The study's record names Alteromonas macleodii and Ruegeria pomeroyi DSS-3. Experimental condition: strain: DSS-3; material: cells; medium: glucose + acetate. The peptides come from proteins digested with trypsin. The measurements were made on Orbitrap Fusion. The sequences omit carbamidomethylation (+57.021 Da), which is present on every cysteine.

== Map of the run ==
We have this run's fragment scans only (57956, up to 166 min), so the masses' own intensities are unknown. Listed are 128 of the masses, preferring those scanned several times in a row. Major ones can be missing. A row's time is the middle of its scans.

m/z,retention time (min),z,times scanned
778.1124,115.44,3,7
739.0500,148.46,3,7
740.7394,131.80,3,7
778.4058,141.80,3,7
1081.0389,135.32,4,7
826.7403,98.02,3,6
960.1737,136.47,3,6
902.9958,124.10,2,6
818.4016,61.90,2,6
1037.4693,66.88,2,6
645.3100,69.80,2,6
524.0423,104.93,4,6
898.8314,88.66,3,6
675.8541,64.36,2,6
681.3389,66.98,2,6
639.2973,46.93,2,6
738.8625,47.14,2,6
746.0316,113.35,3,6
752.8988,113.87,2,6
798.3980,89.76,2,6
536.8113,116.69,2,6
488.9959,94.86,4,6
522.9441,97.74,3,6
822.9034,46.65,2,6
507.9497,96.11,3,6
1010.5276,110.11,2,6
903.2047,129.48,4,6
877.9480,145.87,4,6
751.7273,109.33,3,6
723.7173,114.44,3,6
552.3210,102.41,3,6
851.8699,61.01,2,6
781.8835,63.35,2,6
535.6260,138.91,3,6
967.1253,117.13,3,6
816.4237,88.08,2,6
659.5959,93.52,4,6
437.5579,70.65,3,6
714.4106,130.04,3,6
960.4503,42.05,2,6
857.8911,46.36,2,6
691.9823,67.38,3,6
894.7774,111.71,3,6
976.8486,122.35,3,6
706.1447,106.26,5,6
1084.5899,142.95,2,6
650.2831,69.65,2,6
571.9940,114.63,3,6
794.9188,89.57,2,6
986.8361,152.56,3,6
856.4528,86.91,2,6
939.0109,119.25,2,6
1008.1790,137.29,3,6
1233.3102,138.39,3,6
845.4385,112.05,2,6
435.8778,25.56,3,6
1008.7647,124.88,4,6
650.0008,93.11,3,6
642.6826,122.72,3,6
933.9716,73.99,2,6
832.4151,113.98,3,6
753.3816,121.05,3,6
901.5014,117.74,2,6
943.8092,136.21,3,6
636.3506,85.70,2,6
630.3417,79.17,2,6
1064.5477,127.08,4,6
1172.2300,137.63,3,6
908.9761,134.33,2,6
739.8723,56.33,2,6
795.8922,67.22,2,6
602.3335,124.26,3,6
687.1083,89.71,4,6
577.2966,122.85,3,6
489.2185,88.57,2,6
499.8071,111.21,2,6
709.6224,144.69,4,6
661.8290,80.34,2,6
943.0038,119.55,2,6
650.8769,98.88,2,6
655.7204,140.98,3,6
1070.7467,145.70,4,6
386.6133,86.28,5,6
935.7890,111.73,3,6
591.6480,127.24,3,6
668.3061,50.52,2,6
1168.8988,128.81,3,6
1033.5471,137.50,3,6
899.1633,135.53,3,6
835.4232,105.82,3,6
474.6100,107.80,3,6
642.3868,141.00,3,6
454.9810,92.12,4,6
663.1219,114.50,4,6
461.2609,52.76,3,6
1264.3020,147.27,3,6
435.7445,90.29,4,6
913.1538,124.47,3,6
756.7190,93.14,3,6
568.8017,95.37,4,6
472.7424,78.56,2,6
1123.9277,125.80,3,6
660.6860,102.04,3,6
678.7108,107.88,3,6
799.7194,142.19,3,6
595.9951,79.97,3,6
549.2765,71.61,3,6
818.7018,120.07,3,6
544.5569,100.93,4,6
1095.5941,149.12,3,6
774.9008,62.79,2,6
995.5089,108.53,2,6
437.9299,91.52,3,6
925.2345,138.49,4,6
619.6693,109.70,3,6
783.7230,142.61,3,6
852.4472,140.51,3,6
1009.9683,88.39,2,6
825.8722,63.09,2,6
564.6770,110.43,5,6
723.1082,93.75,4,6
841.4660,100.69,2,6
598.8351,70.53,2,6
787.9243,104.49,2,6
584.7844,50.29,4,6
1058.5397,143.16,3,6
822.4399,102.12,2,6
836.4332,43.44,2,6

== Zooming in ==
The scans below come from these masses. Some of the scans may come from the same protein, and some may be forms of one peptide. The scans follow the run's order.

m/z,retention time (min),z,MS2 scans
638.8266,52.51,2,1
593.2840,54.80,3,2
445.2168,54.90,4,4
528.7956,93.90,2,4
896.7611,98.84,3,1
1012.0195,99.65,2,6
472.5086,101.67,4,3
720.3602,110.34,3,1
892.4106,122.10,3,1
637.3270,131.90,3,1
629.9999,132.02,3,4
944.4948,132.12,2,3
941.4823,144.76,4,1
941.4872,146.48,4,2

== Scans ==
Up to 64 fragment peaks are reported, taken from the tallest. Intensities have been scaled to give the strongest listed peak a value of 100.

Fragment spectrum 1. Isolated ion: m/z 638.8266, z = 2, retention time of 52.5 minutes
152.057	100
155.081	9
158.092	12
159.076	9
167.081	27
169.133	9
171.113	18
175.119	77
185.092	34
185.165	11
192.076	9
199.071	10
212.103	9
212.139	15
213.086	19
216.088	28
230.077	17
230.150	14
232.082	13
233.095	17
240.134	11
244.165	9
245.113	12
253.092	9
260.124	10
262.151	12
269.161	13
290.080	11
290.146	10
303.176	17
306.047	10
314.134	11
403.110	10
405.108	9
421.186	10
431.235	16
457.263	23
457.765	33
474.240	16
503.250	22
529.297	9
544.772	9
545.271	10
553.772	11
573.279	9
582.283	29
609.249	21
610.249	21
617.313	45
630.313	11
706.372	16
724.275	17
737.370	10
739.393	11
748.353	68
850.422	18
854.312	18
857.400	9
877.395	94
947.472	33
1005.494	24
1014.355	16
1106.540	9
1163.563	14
Annotated peaks: 877.395 -> y6; 175.119 -> y1; 748.353 -> y5; 617.313 -> y4; 582.283 -> y9^2; 1005.494 -> y7; 503.250 -> y7^2; 171.113 -> b2; 303.176 -> y2; 431.235 -> y3; 212.139 -> int(TK-18); 1163.563 -> y9; 230.150 -> int(TK); 158.092 -> y1-17; 630.313 -> prec-17^2; 553.772 -> y8^2; 545.271 -> y8-18^2 iso1; 159.076 -> int(GT); 1106.540 -> y8; 244.165 -> a3; 544.772 -> y8-18^2; 529.297 -> b5; 573.279 -> y9-18^2
Best match: IGTKEMWQQR [99%]
Protein: 3-oxoadipate enol-lactone hydrolase (catD, Q5LKE7)

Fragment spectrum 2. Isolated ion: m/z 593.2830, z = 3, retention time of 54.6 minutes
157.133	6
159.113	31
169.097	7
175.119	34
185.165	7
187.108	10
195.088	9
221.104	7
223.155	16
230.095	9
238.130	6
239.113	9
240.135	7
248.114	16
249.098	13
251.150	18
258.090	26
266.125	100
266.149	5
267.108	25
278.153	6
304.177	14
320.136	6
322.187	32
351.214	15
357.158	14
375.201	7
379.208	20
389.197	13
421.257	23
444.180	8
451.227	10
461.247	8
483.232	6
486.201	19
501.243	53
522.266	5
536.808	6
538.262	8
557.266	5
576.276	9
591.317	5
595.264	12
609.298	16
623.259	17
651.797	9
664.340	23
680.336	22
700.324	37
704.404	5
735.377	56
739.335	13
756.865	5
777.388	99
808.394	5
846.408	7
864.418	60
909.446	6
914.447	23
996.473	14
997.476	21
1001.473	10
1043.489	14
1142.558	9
Annotated peaks: 266.125 -> b3; 777.388 -> y7; 700.324 -> y12^2; 175.119 -> y1; 258.090 -> int(PC); 267.108 -> int(EH); 914.447 -> y8; 680.336 -> y6; 379.208 -> b4; 486.201 -> int(PCVE); 251.150 -> int(HL); 623.259 -> int(PCVEH); 223.155 -> int(HL-28); 609.298 -> y5; 248.114 -> b3-18; 351.214 -> a4; 357.158 -> int(PCV); 1043.489 -> y9; 389.197 -> y7^2; 249.098 -> int(EH-18); 651.797 -> y11^2; 239.113 -> int(EH-28); 576.276 -> b11-18^2; 195.088 -> int(GH); 1142.558 -> y10; 230.095 -> int(PC-28); 538.262 -> y4; 169.097 -> int(PA); 240.135 -> int(PAA); 375.201 -> y3; 238.130 -> a3; 756.865 -> y13^2
Best match: AGHLPCVEHPAAYAER [99%]
Protein: 3-oxoadipate enol-lactone hydrolase (catD, Q5LKE7)
Likely co-fragmented peptide: ALHEAGADVFR, charge 2, m/z 593.30; its peaks: 322.187 -> b3; 421.257 -> y3; 451.227 -> b4; 522.266 -> b5; 664.340 -> y6; 735.377 -> y7; 864.418 -> b9; 1001.473 -> y9

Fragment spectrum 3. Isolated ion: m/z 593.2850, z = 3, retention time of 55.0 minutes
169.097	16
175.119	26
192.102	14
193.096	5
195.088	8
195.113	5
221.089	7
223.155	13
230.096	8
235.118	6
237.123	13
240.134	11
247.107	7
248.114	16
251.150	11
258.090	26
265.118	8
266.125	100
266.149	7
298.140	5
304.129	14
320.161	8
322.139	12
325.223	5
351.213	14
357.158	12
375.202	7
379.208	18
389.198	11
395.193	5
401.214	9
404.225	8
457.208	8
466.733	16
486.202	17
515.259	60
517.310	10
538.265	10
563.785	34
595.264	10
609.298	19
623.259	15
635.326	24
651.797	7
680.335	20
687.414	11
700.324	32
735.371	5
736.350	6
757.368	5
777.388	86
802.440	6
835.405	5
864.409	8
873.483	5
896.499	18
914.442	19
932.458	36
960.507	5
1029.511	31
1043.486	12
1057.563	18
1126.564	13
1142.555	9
Same precursor as scan 2 and at about the same time. Shared peaks include scan 2's y6, y7, y7^2, y8, y9, y10, y11^2 and y12^2.
Annotated peaks: 266.125 -> b3; 777.388 -> y7; 700.324 -> y12^2; 175.119 -> y1; 680.335 -> y6; 914.442 -> y8; 609.298 -> y5; 379.208 -> b4; 486.202 -> int(PCVE); 248.114 -> b3-18; 623.259 -> int(PCVEH); 351.213 -> a4; 1043.486 -> y9; 357.158 -> int(PCV); 240.134 -> int(PAA); 389.198 -> y7^2; 538.265 -> y4; 1142.555 -> y10; 864.409 -> b8; 375.202 -> y3; 651.797 -> y11^2
Best match: AGHLPCVEHPAAYAER [99%]
Protein: 3-oxoadipate enol-lactone hydrolase (catD, Q5LKE7)

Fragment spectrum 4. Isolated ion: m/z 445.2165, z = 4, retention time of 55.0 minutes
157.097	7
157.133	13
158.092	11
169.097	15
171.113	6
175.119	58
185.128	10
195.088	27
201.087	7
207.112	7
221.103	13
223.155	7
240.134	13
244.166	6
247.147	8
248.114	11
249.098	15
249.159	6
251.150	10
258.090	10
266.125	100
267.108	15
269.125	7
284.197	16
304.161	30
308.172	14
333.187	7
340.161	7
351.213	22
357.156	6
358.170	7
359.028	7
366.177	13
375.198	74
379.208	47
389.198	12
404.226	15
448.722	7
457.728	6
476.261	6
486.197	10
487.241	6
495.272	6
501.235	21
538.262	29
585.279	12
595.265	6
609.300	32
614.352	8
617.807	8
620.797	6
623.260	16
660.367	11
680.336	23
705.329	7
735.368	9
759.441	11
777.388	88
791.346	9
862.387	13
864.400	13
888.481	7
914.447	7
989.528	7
Same neutral mass as scan 3, at another charge and at about the same time. Recurring here: that scan's y1, y3, y4, y5, y6, y7, y7^2 and y8.
Annotated peaks: 266.125 -> b3; 777.388 -> y7; 375.198 -> y3; 175.119 -> y1; 379.208 -> b4; 609.300 -> y5; 304.161 -> y2; 538.262 -> y4; 195.088 -> int(GH); 680.336 -> y6; 351.213 -> a4; 501.235 -> b9^2; 623.260 -> int(PCVEH); 267.108 -> int(EH); 249.098 -> int(EH-18); 169.097 -> int(PA); 308.172 -> int(GHL); 240.134 -> int(PAA); 864.400 -> b8; 366.177 -> int(VEH); 585.279 -> b11^2; 389.198 -> y7^2; 248.114 -> b3-18; 158.092 -> y1-17; 251.150 -> int(HL); 258.090 -> int(PC); 358.170 -> y3-17; 914.447 -> y8; 448.722 -> y8-18^2; 223.155 -> int(HL-28); 201.087 -> int(AE); 357.156 -> int(PCV); 457.728 -> y8^2; 476.261 -> b5; 620.797 -> b12^2
Best match: AGHLPCVEHPAAYAER [99%]
Protein: 3-oxoadipate enol-lactone hydrolase (catD, Q5LKE7)

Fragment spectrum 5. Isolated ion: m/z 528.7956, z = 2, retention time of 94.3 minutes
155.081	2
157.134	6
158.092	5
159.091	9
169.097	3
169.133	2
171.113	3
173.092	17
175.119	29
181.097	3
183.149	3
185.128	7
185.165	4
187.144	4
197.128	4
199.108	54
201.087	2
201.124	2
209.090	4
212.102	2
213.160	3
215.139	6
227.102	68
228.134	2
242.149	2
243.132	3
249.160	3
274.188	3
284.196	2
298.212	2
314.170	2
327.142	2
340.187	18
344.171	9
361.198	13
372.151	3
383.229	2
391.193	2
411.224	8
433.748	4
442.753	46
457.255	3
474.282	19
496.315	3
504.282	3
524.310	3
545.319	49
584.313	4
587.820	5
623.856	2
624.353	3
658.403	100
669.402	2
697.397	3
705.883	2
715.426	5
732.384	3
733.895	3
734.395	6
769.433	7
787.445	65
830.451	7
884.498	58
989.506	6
Annotated peaks: 658.403 -> y5; 227.102 -> int(PE); 787.445 -> y6; 884.498 -> y7; 199.108 -> int(TP); 545.319 -> y4; 442.753 -> y7^2; 175.119 -> y1; 474.282 -> y3; 340.187 -> int(PEL); 173.092 -> b2; 361.198 -> y2; 344.171 -> y2-17; 159.091 -> imm(W); 411.224 -> int(PELA); 185.128 -> int(LA); 769.433 -> y6-18; 215.139 -> int(EL-28); 157.134 -> int(LA-28); 158.092 -> y1-17; 433.748 -> y7-18^2; 209.090 -> int(PE-18); 181.097 -> int(TP-18); 457.255 -> y3-17; 524.310 -> int(PELAL); 243.132 -> int(EL); 171.113 -> int(TP-28); 155.081 -> b2-18; 314.170 -> int(ELA); 242.149 -> a3; 298.212 -> int(LAL)
Best match: ATPELALWR [99%]
Protein: 3-oxoadipate enol-lactone hydrolase (catD, Q5LKE7)

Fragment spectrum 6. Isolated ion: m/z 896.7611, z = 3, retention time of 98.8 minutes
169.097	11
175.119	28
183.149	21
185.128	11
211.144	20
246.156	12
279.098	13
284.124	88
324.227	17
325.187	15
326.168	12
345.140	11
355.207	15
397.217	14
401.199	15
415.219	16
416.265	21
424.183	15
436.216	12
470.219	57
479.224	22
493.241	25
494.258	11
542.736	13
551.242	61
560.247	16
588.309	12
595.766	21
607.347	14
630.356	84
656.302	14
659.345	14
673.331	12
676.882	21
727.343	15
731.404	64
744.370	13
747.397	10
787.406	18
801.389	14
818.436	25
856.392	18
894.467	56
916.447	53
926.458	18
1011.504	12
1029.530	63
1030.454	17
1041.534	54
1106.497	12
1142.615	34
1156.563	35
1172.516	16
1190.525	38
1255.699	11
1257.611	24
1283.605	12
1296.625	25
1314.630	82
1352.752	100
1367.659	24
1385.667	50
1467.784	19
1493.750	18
Annotated peaks: 630.356 -> y6; 1314.630 -> y12; 731.404 -> y7; 894.467 -> y8; 1041.534 -> y9; 1385.667 -> y13; 1190.525 -> b12; 1156.563 -> y10; 175.119 -> y1; 493.241 -> b5-17; 1296.625 -> y12-18; 1367.659 -> y13-18; 1257.611 -> y11; 1172.516 -> b12-18; 325.187 -> b3; 727.343 -> b7-17; 656.302 -> b6-17; 801.389 -> b8; 744.370 -> b7; 436.216 -> b4-17; 673.331 -> b6; 345.140 -> int(AGTD); 185.128 -> int(AI)
Best match: QPVQGYAGCSAAIAGTDFYTPTSGLR [99%]
Protein: 3-oxoadipate enol-lactone hydrolase (catD, Q5LKE7)

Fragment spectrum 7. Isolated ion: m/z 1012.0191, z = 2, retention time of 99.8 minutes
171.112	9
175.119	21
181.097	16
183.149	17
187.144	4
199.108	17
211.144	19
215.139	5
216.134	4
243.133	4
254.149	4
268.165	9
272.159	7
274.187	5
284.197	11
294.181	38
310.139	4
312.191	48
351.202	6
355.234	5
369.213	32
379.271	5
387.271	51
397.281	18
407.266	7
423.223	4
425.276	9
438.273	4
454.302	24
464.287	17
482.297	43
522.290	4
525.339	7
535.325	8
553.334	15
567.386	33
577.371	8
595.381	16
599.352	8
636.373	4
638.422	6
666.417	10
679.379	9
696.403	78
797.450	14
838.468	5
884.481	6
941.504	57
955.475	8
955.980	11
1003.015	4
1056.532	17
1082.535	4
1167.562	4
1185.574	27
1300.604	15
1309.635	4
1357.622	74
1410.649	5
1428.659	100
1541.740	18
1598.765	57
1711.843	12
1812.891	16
Annotated peaks: 1428.659 -> y14; 696.403 -> y6; 1357.622 -> y13; 941.504 -> y9; 1598.765 -> y16; 387.271 -> y3; 312.191 -> b3; 482.297 -> b5; 294.181 -> b3-18; 567.386 -> a6; 369.213 -> int(PTLG); 1185.574 -> y11; 454.302 -> a5; 175.119 -> y1; 211.144 -> b2; 397.281 -> a4; 1541.740 -> y15; 464.287 -> b5-18; 183.149 -> a2; 199.108 -> int(PT); 1056.532 -> y10; 1812.891 -> y18; 181.097 -> int(PT-18); 595.381 -> b6; 553.334 -> int(PTLGIA); 1300.604 -> y12; 797.450 -> y7; 1711.843 -> y17; 284.197 -> a3; 955.980 -> y19^2 iso1; 666.417 -> b7; 425.276 -> b4; 679.379 -> y6-17; 171.112 -> int(LG); 955.475 -> y19^2; 577.371 -> b6-18; 599.352 -> y5; 272.159 -> int(TLG); 407.266 -> b4-18; 638.422 -> a7; 884.481 -> y8; 355.234 -> int(LGIA); 215.139 -> int(TL); 838.468 -> b9; 274.187 -> y2; 1410.649 -> y14-18; 1003.015 -> prec-18^2; 1167.562 -> y11-18; 254.149 -> int(TLG-18); 522.290 -> int(PPDLV); 310.139 -> int(PPD); 187.144 -> int(TL-28); 423.223 -> int(PPDL); 1082.535 -> b11; 1309.635 -> b14-18
Best match: LPTLGIAGDEDGSTPPDLVR [99%]
Protein: 3-oxoadipate enol-lactone hydrolase (catD, Q5LKE7)

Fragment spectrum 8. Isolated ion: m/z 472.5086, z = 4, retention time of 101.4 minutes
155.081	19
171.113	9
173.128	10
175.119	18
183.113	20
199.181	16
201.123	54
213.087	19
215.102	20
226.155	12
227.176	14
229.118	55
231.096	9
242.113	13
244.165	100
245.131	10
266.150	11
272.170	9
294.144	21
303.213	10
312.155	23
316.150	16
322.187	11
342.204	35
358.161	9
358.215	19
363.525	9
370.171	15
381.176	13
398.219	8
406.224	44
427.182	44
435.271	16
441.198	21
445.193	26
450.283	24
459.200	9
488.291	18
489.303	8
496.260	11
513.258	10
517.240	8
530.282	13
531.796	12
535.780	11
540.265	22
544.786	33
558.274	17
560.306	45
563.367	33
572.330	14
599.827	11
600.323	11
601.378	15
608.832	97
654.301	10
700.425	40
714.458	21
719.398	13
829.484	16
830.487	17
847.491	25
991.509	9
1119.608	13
Annotated peaks: 608.832 -> y10^2; 201.123 -> int(TV); 560.306 -> y9^2; 427.182 -> b4-18; 406.224 -> y10^3; 700.425 -> y5; 342.204 -> y5-17^2; 563.367 -> y4; 445.193 -> b4; 847.491 -> y6; 450.283 -> y3; 312.155 -> b3-18; 540.265 -> b5-18; 215.102 -> int(VD); 183.113 -> int(TV-18); 213.087 -> b2-18; 155.081 -> int(PG); 558.274 -> b5; 316.150 -> int(TVD); 199.181 -> int(LI-28); 370.171 -> int(PGSQ); 227.176 -> int(LI); 530.282 -> a5; 242.113 -> int(PGS); 1119.608 -> y9; 531.796 -> y8^2; 600.323 -> y10-17^2; 599.827 -> y10-18^2; 173.128 -> int(TV-28); 654.301 -> int(PGSQFH); 303.213 -> y2; 231.096 -> b2; 398.219 -> int(FHL); 517.240 -> int(PGSQF)
Best match: ETVDLIPGSQFHLFRK [99%]
Protein: 3-oxoadipate enol-lactone hydrolase (catD, Q5LKE7)
Likely co-fragmented peptide: LDLIMIPK, charge 2, m/z 471.79; its peaks: 229.118 -> b2; 244.165 -> y2; 488.291 -> y4; 601.378 -> y5; 714.458 -> y6; 829.484 -> y7

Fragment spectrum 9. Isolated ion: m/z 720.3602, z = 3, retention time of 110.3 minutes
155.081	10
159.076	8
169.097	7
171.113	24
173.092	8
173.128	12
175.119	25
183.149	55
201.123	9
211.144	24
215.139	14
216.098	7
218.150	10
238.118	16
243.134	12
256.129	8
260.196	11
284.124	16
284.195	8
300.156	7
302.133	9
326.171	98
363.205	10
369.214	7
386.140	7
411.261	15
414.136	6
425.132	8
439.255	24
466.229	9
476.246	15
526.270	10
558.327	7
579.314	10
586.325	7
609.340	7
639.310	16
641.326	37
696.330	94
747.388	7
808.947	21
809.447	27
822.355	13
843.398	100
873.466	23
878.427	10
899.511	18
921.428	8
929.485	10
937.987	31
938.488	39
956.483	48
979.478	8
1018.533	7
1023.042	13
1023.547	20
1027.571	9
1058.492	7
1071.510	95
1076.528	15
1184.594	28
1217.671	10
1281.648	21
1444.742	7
Annotated peaks: nothing assigned
Best match: no peptide assigned
Several fragments fit a peptide of similar m/z: GTPLDLFGYTAER, charge 2, m/z 720.36; its peaks: 159.076 -> b2; 175.119 -> y1; 256.129 -> b3; 369.214 -> b4; 476.246 -> y4; 639.310 -> y5; 696.330 -> y6; 843.398 -> y7; 956.483 -> y8; 1071.510 -> y9; 1184.594 -> y10; 1281.648 -> y11

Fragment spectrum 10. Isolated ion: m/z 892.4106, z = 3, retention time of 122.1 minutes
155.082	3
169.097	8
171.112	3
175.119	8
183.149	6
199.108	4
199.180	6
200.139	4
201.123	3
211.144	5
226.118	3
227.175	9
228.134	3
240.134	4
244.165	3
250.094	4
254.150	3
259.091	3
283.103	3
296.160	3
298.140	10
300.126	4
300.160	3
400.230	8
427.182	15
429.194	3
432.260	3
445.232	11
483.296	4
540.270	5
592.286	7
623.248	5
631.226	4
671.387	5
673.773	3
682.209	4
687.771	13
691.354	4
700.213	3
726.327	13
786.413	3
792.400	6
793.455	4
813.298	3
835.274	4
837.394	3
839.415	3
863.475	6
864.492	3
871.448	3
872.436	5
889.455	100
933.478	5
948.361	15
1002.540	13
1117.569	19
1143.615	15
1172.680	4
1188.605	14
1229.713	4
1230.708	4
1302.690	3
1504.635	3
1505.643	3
Annotated peaks: nothing assigned
Best match: not identified

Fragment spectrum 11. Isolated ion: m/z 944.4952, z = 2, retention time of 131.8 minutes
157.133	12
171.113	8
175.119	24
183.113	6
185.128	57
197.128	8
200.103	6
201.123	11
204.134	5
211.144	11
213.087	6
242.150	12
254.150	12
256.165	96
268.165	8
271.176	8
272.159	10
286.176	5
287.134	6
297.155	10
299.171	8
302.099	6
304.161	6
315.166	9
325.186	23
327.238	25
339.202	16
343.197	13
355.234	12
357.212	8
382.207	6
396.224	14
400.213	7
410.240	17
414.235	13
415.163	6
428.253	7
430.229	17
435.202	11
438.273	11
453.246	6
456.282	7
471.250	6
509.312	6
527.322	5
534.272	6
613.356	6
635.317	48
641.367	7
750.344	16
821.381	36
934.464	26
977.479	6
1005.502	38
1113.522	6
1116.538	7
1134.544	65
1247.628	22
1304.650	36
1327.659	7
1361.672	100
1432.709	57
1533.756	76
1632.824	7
Annotated peaks: 1361.672 -> y13; 256.165 -> b3; 1533.756 -> y15; 1134.544 -> y10; 1432.709 -> y14; 185.128 -> b2; 635.317 -> y5; 1005.502 -> y9; 821.381 -> y7; 1304.650 -> y12; 934.464 -> y8; 327.238 -> a4; 175.119 -> y1; 1247.628 -> y11; 750.344 -> y6; 343.197 -> int(AAVT); 157.133 -> a2; 242.150 -> int(AAV); 254.150 -> int(AVT-18); 355.234 -> b4; 201.123 -> int(VT); 438.273 -> b5-18; 435.202 -> y3; 272.159 -> int(AVT); 171.113 -> int(AV); 299.171 -> int(AGGI); 641.367 -> b8; 456.282 -> b5; 1632.824 -> y16; 1116.538 -> y10-18; 304.161 -> y2; 287.134 -> y2-17; 183.113 -> int(VT-18); 534.272 -> y4; 509.312 -> b6-18; 527.322 -> b6
Best match: IAAVTAGGIEALADTVMER [99%]
Protein: 3-oxoadipate enol-lactone hydrolase (catD, Q5LKE7)

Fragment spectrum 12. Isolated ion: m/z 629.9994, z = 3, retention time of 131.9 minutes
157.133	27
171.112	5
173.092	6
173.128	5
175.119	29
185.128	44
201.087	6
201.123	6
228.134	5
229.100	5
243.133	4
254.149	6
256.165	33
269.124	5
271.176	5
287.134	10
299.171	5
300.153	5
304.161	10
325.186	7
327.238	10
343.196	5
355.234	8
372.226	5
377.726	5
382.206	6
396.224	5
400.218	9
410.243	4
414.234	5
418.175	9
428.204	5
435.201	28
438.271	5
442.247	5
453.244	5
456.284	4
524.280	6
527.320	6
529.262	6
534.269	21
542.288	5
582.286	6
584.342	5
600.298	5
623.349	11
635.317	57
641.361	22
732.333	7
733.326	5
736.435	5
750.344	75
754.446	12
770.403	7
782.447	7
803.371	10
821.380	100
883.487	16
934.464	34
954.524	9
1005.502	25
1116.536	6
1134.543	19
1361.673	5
Same neutral mass as scan 11, in a different charge state and at about the same time. Shared peaks include that scan's y4, y5, y6, y7, y8, y9, y10 and y13.
Annotated peaks: 821.380 -> y7; 750.344 -> y6; 635.317 -> y5; 185.128 -> b2; 934.464 -> y8; 256.165 -> b3; 175.119 -> y1; 435.201 -> y3; 157.133 -> a2; 1005.502 -> y9; 641.361 -> b8; 534.269 -> y4; 1134.543 -> y10; 883.487 -> b10; 754.446 -> b9; 623.349 -> b8-18; 287.134 -> y2-17; 327.238 -> a4; 304.161 -> y2; 803.371 -> y7-18; 954.524 -> b11; 418.175 -> y3-17; 355.234 -> b4; 732.333 -> y6-18; 201.087 -> int(EA); 173.092 -> int(TA); 201.123 -> int(VT); 527.320 -> b6; 1116.536 -> y10-18; 228.134 -> int(GGI); 171.112 -> int(AV); 438.271 -> b5-18; 299.171 -> int(AGGI); 343.196 -> int(AAVT); 173.128 -> int(VT-28); 1361.673 -> y13; 584.342 -> b7; 736.435 -> b9-18; 300.153 -> int(GIE); 456.284 -> b5; 243.133 -> int(IE)
Best match: IAAVTAGGIEALADTVMER [99%]
Protein: 3-oxoadipate enol-lactone hydrolase (catD, Q5LKE7)

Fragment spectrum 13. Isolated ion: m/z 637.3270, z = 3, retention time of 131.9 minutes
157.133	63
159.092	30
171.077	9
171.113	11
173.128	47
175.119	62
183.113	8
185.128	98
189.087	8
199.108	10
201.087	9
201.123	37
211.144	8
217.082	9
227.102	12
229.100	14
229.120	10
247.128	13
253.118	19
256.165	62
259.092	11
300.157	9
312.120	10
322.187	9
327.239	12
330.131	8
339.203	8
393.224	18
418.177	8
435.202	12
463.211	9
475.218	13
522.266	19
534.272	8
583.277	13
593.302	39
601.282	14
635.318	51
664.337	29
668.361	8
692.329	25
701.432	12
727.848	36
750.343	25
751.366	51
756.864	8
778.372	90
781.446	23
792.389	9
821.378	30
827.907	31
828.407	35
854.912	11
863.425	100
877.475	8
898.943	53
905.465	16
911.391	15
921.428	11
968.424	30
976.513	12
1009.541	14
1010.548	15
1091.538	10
Compared with scan 12, this peptide measures about 21.98 Da heavier. Shared peaks include scan 12's b2, b3, y1, y3, y4, y5, y6 and y7. Shifted by that mass: that scan's b10 to 905.465, b11 to 976.513.
Annotated peaks: 863.425 -> y17^2; 185.128 -> b2; 778.372 -> y15^2; 157.133 -> a2; 175.119 -> y1; 256.165 -> b3; 898.943 -> y18^2; 635.318 -> y5; 173.128 -> int(VT-28); 201.123 -> int(VT); 727.848 -> y14^2; 828.407 -> y16^2 iso1; 827.907 -> y16^2; 821.378 -> y7; 750.343 -> y6; 692.329 -> y13^2; 905.465 -> b10; 976.513 -> b11; 435.202 -> y3; 171.113 -> int(AV); 854.912 -> y17-17^2; 300.157 -> int(LAD); 217.082 -> int(DT); 189.087 -> int(DT-28); 877.475 -> a10; 534.272 -> y4; 183.113 -> int(VT-18); 418.177 -> y3-17
Best match: IAAVTAGGIEALADTVMER, carrying a sodium ion in place of a proton (+21.982 Da) at an undetermined site [90%]
Protein: 3-oxoadipate enol-lactone hydrolase (catD, Q5LKE7)

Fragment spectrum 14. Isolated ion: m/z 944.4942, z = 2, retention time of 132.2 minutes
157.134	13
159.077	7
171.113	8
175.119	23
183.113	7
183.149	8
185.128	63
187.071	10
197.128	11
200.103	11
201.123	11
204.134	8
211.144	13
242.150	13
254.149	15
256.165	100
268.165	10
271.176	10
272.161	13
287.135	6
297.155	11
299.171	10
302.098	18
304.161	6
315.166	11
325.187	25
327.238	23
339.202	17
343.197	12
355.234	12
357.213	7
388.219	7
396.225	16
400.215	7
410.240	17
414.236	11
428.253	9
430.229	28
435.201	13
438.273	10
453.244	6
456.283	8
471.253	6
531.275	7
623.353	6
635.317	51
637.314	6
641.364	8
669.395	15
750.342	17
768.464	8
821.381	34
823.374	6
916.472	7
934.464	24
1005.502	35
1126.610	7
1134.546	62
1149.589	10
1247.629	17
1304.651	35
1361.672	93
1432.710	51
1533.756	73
Same precursor as scan 11 and at about the same time. Shared peaks include that scan's y8, y9, y10, y11, y12, y13, y14 and y15.
Annotated peaks: 256.165 -> b3; 1361.672 -> y13; 1533.756 -> y15; 185.128 -> b2; 1134.546 -> y10; 635.317 -> y5; 1432.710 -> y14; 1304.651 -> y12; 1005.502 -> y9; 821.381 -> y7; 934.464 -> y8; 327.238 -> a4; 175.119 -> y1; 1247.629 -> y11; 750.342 -> y6; 254.149 -> int(AVT-18); 242.150 -> int(AAV); 435.201 -> y3; 157.134 -> a2; 272.161 -> int(AVT); 343.197 -> int(AAVT); 355.234 -> b4; 201.123 -> int(VT); 187.071 -> int(AD); 438.273 -> b5-18; 171.113 -> int(AV); 456.283 -> b5; 641.364 -> b8; 183.113 -> int(VT-18); 159.077 -> int(AD-28); 623.353 -> b8-18; 287.135 -> y2-17; 304.161 -> y2
Best match: IAAVTAGGIEALADTVMER [99%]
Protein: 3-oxoadipate enol-lactone hydrolase (catD, Q5LKE7)
Likely co-fragmented peptide: AGAVADILQAGGVTYDRISTLGMGENSPIASNLTPEGK, charge 4, m/z 944.23; its peaks: 200.103 -> b3; 204.134 -> y2; 299.171 -> b4; 430.229 -> y4; 531.275 -> y5; 916.472 -> y9; 1126.610 -> y11

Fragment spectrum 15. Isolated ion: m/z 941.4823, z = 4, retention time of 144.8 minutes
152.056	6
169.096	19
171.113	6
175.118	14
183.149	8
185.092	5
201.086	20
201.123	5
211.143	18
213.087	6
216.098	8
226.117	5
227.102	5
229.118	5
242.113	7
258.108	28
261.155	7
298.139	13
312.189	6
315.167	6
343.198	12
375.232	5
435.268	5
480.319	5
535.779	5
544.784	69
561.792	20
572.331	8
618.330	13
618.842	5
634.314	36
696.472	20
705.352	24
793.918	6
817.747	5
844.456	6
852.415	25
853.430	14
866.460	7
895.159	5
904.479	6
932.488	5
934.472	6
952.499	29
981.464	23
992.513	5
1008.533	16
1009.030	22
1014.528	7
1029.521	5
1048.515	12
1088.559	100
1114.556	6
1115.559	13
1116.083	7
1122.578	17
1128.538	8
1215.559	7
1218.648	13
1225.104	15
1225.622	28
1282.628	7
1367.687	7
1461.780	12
Against scan 7, the neutral mass is about 1739.88 Da heavier. The peaks in common include scan 7's b2, b3 and y1.
Annotated peaks: 1088.559 -> y9; 544.784 -> y9^2; 211.143 -> b2; 1225.104 -> b24^2; 175.118 -> y1; 1218.648 -> y21^2; 183.149 -> a2; 572.331 -> y4; 242.113 -> int(PGS); 312.189 -> b3; 535.779 -> y9-18^2; 435.268 -> y3
Best match: LPTLGIAGDEDGSTPPDLVRETVDLIPGSQFHLFR [90%]
Protein: 3-oxoadipate enol-lactone hydrolase (catD, Q5LKE7)

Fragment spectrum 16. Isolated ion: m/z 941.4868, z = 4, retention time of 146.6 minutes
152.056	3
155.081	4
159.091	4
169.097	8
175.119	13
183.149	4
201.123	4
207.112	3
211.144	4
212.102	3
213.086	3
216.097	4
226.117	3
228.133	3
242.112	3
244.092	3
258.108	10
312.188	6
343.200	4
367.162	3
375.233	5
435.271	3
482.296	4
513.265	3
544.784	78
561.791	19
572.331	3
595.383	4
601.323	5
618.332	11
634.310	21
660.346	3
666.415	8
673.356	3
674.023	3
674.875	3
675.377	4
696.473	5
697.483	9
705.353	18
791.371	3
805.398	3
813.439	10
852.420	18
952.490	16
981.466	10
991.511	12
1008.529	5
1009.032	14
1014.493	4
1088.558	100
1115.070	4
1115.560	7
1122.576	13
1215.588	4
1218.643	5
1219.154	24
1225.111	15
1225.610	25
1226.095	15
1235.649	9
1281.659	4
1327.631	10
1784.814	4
Same precursor as scan 15, but 2 min later. Recurring here: scan 15's b3, b24^2, y1, y3, y4, y9, y9^2 and y21^2.
Annotated peaks: 1088.558 -> y9; 544.784 -> y9^2; 1225.610 -> b24^2 iso1; 1225.111 -> b24^2; 175.119 -> y1; 991.511 -> y8; 1327.631 -> b14; 666.415 -> b7; 312.188 -> b3; 1218.643 -> y21^2; 601.323 -> y10^2; 211.144 -> b2; 482.296 -> b5; 216.097 -> int(SQ); 1281.659 -> b25^2; 595.383 -> b6; 183.149 -> a2; 155.081 -> int(PG); 201.123 -> int(TV); 244.092 -> int(AGD); 242.112 -> int(PGS); 213.086 -> int(PD); 435.271 -> y3; 572.331 -> y4
Best match: LPTLGIAGDEDGSTPPDLVRETVDLIPGSQFHLFR [90%]
Protein: 3-oxoadipate enol-lactone hydrolase (catD, Q5LKE7)

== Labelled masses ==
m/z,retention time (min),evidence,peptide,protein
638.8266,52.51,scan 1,IGTKEMWQQR,catD
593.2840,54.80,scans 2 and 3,AGHLPCVEHPAAYAER,catD
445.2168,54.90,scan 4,AGHLPCVEHPAAYAER,catD
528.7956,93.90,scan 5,ATPELALWR,catD
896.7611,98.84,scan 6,QPVQGYAGCSAAIAGTDFYTPTSGLR,catD
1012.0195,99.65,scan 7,LPTLGIAGDEDGSTPPDLVR,catD
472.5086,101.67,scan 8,ETVDLIPGSQFHLFRK,catD
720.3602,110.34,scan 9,unknown,-
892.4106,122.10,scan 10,unknown,-
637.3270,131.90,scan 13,IAAVTAGGIEALADTVMER with a sodium ion in place of a proton (+21.982 Da) (unlocalised),catD
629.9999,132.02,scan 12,IAAVTAGGIEALADTVMER,catD
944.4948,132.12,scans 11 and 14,IAAVTAGGIEALADTVMER,catD
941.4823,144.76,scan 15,LPTLGIAGDEDGSTPPDLVRETVDLIPGSQFHLFR,catD
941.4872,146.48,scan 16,LPTLGIAGDEDGSTPPDLVRETVDLIPGSQFHLFR,catD

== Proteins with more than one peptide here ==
- Scans 1, 2, 3, 4, 5, 6, 7, 8, 11, 12, 13, 14, 15 and 16: 8 peptides of 3-oxoadipate enol-lactone hydrolase (catD, Q5LKE7). These scans cover residues 124-152, 160-168 and 174-251 of its 262 residues.